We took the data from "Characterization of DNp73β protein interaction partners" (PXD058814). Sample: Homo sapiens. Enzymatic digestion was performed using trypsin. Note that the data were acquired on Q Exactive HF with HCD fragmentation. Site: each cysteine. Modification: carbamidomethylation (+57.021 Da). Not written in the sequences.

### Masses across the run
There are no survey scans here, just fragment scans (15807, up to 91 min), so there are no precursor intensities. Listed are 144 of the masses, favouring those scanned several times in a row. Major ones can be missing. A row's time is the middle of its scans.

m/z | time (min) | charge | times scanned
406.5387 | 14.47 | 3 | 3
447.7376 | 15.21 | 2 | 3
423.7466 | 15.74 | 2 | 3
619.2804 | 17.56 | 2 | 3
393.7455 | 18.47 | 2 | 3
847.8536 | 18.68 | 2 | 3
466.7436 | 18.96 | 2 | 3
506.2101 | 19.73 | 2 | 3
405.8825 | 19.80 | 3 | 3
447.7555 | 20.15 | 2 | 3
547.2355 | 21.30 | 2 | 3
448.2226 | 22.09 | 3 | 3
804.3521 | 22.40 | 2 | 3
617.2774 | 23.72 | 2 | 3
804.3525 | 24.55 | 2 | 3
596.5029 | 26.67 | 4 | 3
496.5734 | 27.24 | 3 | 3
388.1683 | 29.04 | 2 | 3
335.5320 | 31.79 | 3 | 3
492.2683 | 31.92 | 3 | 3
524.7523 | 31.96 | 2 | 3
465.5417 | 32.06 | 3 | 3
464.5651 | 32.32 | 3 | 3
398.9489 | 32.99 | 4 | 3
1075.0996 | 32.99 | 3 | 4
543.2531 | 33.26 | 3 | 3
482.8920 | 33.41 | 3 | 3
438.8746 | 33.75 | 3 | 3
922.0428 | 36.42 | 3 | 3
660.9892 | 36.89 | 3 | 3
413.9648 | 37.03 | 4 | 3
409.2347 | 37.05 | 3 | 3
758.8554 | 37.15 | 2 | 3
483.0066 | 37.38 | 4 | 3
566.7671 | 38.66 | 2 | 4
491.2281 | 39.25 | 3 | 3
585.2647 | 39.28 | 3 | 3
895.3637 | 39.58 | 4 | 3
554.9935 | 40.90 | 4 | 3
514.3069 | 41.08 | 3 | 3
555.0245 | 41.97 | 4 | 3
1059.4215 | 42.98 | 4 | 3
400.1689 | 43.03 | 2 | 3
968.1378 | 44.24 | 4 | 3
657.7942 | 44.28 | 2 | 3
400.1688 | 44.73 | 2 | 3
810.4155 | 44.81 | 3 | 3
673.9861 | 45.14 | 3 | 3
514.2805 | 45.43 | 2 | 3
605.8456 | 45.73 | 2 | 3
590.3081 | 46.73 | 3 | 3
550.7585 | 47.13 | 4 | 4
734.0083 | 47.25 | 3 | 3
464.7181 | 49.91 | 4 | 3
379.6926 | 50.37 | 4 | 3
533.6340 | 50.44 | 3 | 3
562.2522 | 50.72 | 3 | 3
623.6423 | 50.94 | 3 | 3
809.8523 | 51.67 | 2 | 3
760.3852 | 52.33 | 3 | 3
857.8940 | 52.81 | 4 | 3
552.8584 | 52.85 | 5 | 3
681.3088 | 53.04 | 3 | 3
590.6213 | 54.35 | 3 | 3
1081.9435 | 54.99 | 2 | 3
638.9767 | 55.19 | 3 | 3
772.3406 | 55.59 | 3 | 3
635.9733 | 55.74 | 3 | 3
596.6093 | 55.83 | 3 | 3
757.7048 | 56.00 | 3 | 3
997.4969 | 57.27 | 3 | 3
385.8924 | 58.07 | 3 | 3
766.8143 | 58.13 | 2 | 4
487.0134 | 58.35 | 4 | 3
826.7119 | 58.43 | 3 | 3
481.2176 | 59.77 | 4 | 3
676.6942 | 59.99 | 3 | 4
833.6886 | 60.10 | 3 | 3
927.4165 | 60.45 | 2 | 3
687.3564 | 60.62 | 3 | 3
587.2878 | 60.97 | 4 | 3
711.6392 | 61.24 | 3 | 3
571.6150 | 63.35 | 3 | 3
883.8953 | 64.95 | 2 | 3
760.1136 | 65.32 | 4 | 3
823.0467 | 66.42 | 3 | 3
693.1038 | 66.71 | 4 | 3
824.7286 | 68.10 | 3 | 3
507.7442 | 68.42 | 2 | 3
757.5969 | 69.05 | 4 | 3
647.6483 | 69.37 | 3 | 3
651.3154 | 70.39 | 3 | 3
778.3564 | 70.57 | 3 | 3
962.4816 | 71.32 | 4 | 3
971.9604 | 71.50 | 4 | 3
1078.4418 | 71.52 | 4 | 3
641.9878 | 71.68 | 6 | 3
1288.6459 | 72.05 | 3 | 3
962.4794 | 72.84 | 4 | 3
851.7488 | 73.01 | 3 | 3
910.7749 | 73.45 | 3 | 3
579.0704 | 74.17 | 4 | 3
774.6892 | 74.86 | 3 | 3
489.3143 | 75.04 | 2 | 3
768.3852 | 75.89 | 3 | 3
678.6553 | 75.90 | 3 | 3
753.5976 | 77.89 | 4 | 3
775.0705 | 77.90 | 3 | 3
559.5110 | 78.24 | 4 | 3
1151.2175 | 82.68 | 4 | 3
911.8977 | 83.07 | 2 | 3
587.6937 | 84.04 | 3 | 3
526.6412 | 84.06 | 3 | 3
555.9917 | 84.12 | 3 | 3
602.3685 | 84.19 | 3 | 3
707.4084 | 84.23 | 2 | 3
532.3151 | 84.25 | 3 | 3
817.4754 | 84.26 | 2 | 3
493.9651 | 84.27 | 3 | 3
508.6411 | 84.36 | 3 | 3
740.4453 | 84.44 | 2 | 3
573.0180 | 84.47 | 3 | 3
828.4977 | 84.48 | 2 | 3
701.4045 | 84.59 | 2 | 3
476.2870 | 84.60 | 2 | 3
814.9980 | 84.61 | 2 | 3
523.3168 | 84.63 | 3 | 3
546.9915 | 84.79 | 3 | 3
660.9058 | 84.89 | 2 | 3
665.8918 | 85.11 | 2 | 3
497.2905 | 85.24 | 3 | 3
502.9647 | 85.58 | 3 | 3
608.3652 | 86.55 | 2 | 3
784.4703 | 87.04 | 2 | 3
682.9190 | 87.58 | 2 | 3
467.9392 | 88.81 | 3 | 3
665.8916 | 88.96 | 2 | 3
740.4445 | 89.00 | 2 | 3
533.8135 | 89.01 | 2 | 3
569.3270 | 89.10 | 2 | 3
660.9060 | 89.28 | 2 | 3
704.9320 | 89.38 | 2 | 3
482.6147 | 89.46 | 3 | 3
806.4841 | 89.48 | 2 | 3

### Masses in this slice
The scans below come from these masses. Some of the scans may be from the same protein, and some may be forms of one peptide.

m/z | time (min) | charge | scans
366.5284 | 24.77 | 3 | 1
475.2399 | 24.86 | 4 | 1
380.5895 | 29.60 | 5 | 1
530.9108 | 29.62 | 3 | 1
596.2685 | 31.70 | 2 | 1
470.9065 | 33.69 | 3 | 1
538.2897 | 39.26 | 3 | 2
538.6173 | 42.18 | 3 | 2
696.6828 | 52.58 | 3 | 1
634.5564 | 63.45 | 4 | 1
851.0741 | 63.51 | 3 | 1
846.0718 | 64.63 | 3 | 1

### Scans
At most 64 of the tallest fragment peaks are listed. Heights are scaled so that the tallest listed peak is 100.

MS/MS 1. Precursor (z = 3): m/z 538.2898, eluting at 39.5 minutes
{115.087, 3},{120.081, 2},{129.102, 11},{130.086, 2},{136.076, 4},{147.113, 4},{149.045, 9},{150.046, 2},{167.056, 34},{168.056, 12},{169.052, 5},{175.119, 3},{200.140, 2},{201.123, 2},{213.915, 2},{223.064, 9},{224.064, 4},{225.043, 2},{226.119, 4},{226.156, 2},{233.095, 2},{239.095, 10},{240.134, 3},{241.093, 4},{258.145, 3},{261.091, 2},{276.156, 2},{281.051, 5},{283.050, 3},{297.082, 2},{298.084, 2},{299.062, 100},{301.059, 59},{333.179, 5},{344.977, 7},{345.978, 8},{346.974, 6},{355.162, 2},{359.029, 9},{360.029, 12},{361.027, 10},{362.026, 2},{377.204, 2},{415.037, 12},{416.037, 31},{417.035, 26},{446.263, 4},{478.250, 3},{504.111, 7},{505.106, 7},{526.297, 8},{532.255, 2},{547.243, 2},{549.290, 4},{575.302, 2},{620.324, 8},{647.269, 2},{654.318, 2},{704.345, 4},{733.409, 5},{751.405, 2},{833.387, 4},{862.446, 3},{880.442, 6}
Best hit: KPNSVPQELAATTEK
Certainty: 90%
Runners-up: none found
Labelled peaks: 147.113 is y1 +K, 276.156 is y2 +E, 377.204 is y3 +T, 478.250 is y4 +T, 549.290 is y5 +A, 620.324 is y6 +A, 733.409 is y7 +L, 862.446 is y8 +E, 226.156 is b2 +KP, 526.297 is b5 +NSV, 751.405 is b7 +PQ, 880.442 is b8 +E, 129.102 is y1-H2O, 130.086 is y1-NH3, 258.145 is y2-H2O, 532.255 is y5-NH3

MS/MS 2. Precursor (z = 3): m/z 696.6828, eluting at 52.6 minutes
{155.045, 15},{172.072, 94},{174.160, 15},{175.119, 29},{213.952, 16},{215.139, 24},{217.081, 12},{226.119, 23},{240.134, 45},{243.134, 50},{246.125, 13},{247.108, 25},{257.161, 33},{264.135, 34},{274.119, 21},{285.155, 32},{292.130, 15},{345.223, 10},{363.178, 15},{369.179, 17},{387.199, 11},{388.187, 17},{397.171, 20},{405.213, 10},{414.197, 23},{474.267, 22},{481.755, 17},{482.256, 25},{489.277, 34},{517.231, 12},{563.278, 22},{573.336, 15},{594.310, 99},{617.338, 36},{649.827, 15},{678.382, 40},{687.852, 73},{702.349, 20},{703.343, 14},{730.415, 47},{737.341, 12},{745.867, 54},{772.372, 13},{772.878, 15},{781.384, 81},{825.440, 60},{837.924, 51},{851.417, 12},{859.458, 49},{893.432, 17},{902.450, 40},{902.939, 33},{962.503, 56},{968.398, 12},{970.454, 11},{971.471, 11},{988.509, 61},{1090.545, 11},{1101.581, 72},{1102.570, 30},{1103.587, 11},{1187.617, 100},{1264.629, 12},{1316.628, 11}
Best hit: GNIELASSEPQHFTTTVTR
Certainty: 99%
Runners-up: none found
Labelled peaks: 175.119 is y1 +R, 678.382 is y6, 825.440 is y7 +F, 962.503 is y8 +H, 481.755 is y8++, 1187.617 is y10 +PQ, 594.310 is y10++, 702.349 is y12++ +SE, 745.867 is y13++ +S, 781.384 is y14++ +A, 837.924 is y15++ +L, 902.450 is y16++ +E, 172.072 is b2 +GN, 285.155 is b3 +I, 414.197 is b4 +E, 649.827 is y11-H2O++, 737.341 is y13-NH3++, 772.878 is y14-NH3++, 893.432 is y16-H2O++, 155.045 is b2-NH3, 397.171 is b4-NH3, 257.161 is a3, 215.139 is int. IE-CO, 217.081 is int. SE, 226.119 is int. PQ, 243.134 is int. IE, 363.178 is int. PQH

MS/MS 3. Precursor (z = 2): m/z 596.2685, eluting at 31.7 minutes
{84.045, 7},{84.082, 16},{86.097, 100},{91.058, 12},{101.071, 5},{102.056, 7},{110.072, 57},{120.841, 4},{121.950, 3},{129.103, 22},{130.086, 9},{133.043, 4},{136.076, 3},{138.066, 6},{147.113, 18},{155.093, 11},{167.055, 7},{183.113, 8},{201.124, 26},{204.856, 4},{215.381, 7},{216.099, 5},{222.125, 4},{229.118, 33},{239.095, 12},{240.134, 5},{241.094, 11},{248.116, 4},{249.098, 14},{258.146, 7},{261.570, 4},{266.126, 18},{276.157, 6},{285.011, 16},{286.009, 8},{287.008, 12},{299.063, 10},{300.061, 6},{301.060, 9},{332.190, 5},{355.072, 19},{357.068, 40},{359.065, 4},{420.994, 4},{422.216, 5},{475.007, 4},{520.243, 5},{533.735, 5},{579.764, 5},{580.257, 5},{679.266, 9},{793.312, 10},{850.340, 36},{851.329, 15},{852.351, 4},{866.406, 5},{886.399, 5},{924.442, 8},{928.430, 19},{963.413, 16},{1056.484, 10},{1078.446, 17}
Best hit: IDLGNCQDEK
Certainty: 99%
Runners-up: none found
Labelled peaks: 147.113 is y1 +K, 276.157 is y2 +E, 679.266 is y5 +CQD, 793.312 is y6 +N, 850.340 is y7 +G, 963.413 is y8 +L, 1078.446 is y9 +D, 229.118 is b2 +ID, 129.103 is y1-H2O, 130.086 is y1-NH3, 258.146 is y2-H2O, 201.124 is a2, 84.045 is imm(E-H2O), 84.082 is imm(K-NH3), 86.097 is imm(L/I), 101.071 is imm(Q), 102.056 is imm(E), 133.043 is imm(C(cam))

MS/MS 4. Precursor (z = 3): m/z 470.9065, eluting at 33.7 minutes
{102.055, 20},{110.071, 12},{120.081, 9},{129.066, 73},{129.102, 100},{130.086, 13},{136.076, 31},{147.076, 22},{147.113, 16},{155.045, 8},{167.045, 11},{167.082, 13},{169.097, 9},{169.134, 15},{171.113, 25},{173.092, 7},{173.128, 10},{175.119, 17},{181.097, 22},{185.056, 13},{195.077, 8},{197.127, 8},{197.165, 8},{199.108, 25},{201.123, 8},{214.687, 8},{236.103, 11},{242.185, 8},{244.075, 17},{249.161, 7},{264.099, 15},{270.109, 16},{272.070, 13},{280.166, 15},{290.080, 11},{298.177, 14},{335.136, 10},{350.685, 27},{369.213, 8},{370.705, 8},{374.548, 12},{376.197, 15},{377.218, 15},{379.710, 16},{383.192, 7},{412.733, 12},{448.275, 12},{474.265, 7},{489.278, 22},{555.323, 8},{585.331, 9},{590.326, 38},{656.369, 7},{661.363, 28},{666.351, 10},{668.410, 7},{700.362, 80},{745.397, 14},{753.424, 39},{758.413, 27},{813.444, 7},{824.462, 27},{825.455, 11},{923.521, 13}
Best hit: ECPTVAPAHSLTK
Certainty: 99%
Runners-up: none found
Labelled peaks: 147.113 is y1 +K, 448.275 is y4 +SLT, 585.331 is y5 +H, 656.369 is y6 +A, 753.424 is y7 +P, 377.218 is y7++, 824.462 is y8 +A, 412.733 is y8++, 923.521 is y9 +V, 374.548 is y11+++ +PT, 290.080 is b2 +EC, 129.102 is y1-H2O, 130.086 is y1-NH3, 272.070 is b2-H2O, 102.055 is a1, 110.071 is imm(H)

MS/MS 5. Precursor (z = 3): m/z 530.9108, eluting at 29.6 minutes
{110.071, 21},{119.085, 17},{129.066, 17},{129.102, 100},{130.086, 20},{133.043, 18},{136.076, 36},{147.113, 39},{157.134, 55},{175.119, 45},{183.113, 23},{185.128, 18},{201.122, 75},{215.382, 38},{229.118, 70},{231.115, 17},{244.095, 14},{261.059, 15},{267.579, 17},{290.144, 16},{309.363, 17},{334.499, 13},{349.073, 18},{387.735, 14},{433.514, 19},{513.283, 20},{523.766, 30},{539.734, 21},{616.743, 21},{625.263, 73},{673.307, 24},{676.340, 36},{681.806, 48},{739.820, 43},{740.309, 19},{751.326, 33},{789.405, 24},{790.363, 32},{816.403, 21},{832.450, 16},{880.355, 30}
Best hit: IDLGNCQDEKQDR
Certainty: 99%
Runners-up: none found
Labelled peaks: 175.119 is y1 +R, 290.144 is y2 +D, 790.363 is y6, 539.734 is y8++ +CQ, 625.263 is y10++ +GN, 681.806 is y11++ +L, 229.118 is b2 +ID, 673.307 is b6, 616.743 is y10-NH3++, 201.122 is a2, 133.043 is imm(C(cam))

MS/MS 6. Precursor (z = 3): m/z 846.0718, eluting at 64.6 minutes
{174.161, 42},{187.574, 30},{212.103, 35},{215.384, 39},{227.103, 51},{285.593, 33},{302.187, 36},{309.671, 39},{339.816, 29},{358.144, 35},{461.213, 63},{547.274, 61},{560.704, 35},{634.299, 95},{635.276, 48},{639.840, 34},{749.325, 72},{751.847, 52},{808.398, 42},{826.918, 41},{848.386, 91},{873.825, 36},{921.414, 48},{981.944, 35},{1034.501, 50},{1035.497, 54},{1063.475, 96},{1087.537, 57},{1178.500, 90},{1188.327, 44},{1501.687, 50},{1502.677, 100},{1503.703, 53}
Best hit: MPEANQLHLPNLN(deam)SQVDSPSSEK
Certainty: 85%
Runners-up: none found
Labelled peaks: 547.274 is y5, 634.299 is y6 +S, 749.325 is y7 +D, 848.386 is y8 +V, 1063.475 is y10 +SQ, 1178.500 is y11 +N(deam), 1502.677 is y14 +PNL, 751.847 is y14++, 808.398 is y15++ +L, 358.144 is b3 +MPE, 921.414 is b8, 461.213 is b8++, 1034.501 is b9 +L, 1035.497 is b19-NH3++, 212.103 is int. PN, 227.103 is int. PE

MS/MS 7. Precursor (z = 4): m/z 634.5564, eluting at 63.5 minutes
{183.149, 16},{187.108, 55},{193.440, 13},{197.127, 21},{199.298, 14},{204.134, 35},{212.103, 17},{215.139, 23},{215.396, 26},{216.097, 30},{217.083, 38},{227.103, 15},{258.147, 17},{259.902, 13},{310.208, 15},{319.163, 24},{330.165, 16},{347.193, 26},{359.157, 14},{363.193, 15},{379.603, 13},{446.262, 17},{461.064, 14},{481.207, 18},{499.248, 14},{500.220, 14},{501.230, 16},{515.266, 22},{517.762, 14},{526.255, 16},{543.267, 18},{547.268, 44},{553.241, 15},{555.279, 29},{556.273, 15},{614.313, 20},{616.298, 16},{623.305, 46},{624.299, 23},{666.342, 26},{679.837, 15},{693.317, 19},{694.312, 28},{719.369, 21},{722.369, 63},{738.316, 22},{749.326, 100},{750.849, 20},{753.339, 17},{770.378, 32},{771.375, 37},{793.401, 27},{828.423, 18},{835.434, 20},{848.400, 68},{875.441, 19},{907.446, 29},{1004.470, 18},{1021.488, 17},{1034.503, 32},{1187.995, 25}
Compared with scan 6, the neutral mass is about 1.00 Da lighter. Shared peaks include that scan's b9, y5, y7 and y8.
Best hit: MPEANQLHLPNLNSQVDSPSSEK
Certainty: 90%
Runners-up: none found
Labelled peaks: 363.193 is y3 +SEK, 547.268 is y5 +PS, 749.326 is y7 +DS, 848.400 is y8 +V, 1034.503 is b9, 517.762 is b9++, 623.305 is b11++ +PN, 679.837 is b12++ +L, 258.147 is y2-H2O, 616.298 is y6-H2O, 694.312 is y13-NH3++, 614.313 is b11-H2O++, 771.375 is b14-H2O++
Likely interfering peptide: KDDPVTNLNNAFEVAEK/3 at m/z 635.32, with 347.193 is y3, 359.157 is b3, 446.262 is y4, 555.279 is b5, 722.369 is y6, 793.401 is y7, 907.446 is y8, 1021.488 is y9

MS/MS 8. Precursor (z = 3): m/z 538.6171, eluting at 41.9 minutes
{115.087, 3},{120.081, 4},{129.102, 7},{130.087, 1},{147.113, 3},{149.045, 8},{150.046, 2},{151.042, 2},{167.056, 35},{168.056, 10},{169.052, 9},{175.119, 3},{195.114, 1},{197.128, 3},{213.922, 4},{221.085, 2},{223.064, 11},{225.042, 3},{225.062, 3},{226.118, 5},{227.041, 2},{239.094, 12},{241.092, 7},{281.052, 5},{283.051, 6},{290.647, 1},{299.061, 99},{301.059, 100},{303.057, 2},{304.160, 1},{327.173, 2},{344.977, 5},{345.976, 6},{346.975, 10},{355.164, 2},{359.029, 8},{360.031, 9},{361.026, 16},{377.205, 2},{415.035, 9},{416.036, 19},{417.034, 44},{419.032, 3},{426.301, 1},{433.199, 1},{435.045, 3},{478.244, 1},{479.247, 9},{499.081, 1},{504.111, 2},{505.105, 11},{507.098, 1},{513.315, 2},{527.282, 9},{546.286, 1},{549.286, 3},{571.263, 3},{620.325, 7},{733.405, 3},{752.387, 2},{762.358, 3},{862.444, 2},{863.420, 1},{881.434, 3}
Against scan 1, the neutral mass is about 0.98 Da heavier. Shared peaks include that scan's y1, y3, y4, y5, y6, y7 and y8. Moved by the same mass: that scan's b5 to 527.282, b7 to 752.387, b8 to 881.434.
Best hit: KPN(deam)SVPQELAATTEK
Certainty: 85%
Runners-up: none found
Labelled peaks: 147.113 is y1 +K, 377.205 is y3 +TE, 478.244 is y4 +T, 549.286 is y5 +A, 620.325 is y6 +A, 733.405 is y7 +L, 862.444 is y8 +E, 527.282 is b5, 752.387 is b7 +PQ, 881.434 is b8 +E, 129.102 is y1-H2O, 130.087 is y1-NH3, 304.160 is b6-NH3++, 863.420 is b8-H2O

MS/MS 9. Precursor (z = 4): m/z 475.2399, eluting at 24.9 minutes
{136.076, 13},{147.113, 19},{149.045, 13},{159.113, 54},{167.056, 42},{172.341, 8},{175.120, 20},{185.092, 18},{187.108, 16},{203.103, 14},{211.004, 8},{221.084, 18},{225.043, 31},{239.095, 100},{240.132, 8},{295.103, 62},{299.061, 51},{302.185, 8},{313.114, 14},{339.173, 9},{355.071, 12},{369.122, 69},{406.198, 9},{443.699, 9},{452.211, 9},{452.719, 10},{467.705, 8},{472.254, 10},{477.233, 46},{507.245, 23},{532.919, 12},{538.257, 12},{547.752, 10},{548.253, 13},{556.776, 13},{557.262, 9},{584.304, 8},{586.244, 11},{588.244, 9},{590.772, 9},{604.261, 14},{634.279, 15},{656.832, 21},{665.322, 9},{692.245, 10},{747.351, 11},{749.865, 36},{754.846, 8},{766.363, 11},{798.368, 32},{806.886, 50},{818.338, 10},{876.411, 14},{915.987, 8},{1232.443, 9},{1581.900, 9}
Best hit: VSVNGETVHREEEKER
Certainty: 90%
Runners-up: none found
Labelled peaks: 175.120 is y1 +R, 556.776 is y8++, 656.832 is y10++ +TV, 749.865 is y12++ +GE, 806.886 is y13++ +N, 538.257 is y13+++, 187.108 is b2 +VS, 798.368 is y13-NH3++, 159.113 is a2

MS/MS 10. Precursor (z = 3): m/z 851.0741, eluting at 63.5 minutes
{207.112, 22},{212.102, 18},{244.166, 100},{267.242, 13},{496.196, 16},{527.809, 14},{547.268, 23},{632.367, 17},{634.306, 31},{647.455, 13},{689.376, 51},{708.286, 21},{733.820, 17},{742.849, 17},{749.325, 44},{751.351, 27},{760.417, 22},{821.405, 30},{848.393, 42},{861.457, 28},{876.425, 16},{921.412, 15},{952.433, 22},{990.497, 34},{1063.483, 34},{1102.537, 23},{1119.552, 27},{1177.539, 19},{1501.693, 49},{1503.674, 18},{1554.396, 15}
Against scan 7, the neutral mass is about 16.00 Da heavier. Shared peaks include that scan's y5, y7 and y8.
Best hit: M(ox)PEANQLHLPNLNSQVDSPSSEK
Certainty: 90%
Runners-up: none found
Labelled peaks: 547.268 is y5, 634.306 is y6 +S, 749.325 is y7 +D, 848.393 is y8 +V, 1063.483 is y10 +SQ, 1501.693 is y14, 751.351 is y14++, 876.425 is y16++ +HL

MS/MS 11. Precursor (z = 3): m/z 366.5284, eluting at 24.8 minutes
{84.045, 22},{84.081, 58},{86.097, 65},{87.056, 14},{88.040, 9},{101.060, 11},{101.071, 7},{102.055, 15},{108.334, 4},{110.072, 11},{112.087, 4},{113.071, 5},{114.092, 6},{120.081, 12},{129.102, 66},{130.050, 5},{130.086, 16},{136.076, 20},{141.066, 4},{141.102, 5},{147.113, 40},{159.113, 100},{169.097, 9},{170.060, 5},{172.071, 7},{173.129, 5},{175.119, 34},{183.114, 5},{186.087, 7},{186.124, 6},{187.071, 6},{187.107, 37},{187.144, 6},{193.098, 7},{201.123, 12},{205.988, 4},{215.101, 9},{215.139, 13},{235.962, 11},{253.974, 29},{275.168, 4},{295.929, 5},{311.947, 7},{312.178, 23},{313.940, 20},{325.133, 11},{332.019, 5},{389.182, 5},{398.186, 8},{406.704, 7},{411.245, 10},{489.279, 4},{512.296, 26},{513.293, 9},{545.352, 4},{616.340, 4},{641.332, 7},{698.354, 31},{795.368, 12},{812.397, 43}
Against scan 9, the neutral mass is about 800.37 Da lighter. Shared peaks include that scan's b2 and y1. Shifted by that mass, divided by the ion's charge: scan 9's y13++ to 406.704 (y7++ here).
Best hit: VSVNGETVHR
Certainty: 99%
Runners-up: none found
Labelled peaks: 175.119 is y1 +R, 312.178 is y2 +H, 411.245 is y3 +V, 512.296 is y4 +T, 641.332 is y5 +E, 698.354 is y6 +G, 812.397 is y7 +N, 406.704 is y7++, 187.107 is b2 +VS, 795.368 is y7-NH3, 398.186 is y7-NH3++, 169.097 is b2-H2O, 159.113 is a2, 84.045 is imm(E-H2O), 87.056 is imm(N), 102.055 is imm(E), 110.072 is imm(H), 112.087 is imm(R-NH3)

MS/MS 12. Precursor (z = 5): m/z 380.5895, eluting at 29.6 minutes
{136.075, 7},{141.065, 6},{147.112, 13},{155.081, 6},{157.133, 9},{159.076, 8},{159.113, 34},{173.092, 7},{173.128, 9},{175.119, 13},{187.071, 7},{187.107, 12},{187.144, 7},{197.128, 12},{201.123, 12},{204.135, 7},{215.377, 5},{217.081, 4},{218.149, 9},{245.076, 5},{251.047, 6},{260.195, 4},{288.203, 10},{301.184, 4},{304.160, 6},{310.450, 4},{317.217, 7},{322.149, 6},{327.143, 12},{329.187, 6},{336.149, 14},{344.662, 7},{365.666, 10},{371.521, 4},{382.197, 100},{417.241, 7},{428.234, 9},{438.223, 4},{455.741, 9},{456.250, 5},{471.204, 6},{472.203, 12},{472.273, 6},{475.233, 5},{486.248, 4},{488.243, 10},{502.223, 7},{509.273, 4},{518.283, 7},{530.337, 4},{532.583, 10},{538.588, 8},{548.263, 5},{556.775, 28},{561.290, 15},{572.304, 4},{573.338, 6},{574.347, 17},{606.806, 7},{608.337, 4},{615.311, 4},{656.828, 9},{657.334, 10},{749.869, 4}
Against scan 9, this peptide measures about 0.98 Da heavier. Shared peaks include scan 9's b2, y1, y8++, y10++ and y12++. Shifted by that mass, divided by the ion's charge: that scan's y13+++ to 538.588.
Best hit: VSVN(deam)GETVHREEEKER
Certainty: 90%
Runners-up: none found
Labelled peaks: 175.119 is y1 +R, 304.160 is y2 +E, 561.290 is y4 +EK, 488.243 is y7++ +REE, 556.775 is y8++ +H, 371.521 is y8+++, 656.828 is y10++ +TV, 438.223 is y10+++, 749.869 is y12++ +GE, 538.588 is y13+++ +N(deam), 187.107 is b2 +VS, 532.583 is b14+++, 548.263 is y8-NH3++, 159.113 is a2, 657.334 is y10++ isotope

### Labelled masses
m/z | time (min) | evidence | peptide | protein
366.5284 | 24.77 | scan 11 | VSVNGETVHR | LIMCH1
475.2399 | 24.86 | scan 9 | VSVNGETVHREEEKER | LIMCH1
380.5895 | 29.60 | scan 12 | VSVN(deam)GETVHREEEKER | LIMCH1
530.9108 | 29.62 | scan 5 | IDLGNCQDEKQDR | LIMCH1
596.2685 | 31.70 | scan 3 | IDLGNCQDEK | LIMCH1
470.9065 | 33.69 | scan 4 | ECPTVAPAHSLTK | LIMCH1
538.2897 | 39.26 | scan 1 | KPNSVPQELAATTEK | LIMCH1
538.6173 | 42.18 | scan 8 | KPN(deam)SVPQELAATTEK | LIMCH1
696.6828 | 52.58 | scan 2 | GNIELASSEPQHFTTTVTR | LIMCH1
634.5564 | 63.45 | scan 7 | MPEANQLHLPNLNSQVDSPSSEK | LIMCH1
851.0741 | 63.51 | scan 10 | M(ox)PEANQLHLPNLNSQVDSPSSEK | LIMCH1
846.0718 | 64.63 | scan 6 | MPEANQLHLPNLN(deam)SQVDSPSSEK | LIMCH1

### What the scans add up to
- Scans 1, 2, 3, 4, 5, 6, 7, 8, 9, 10, 11 and 12: 8 peptides of LIM and calponin homology domains-containing protein 1 (LIMCH1, Q9UPQ0). These scans cover residues 560-588, 618-632, 650-668, 733-755 and 858-870 of its 1083 residues.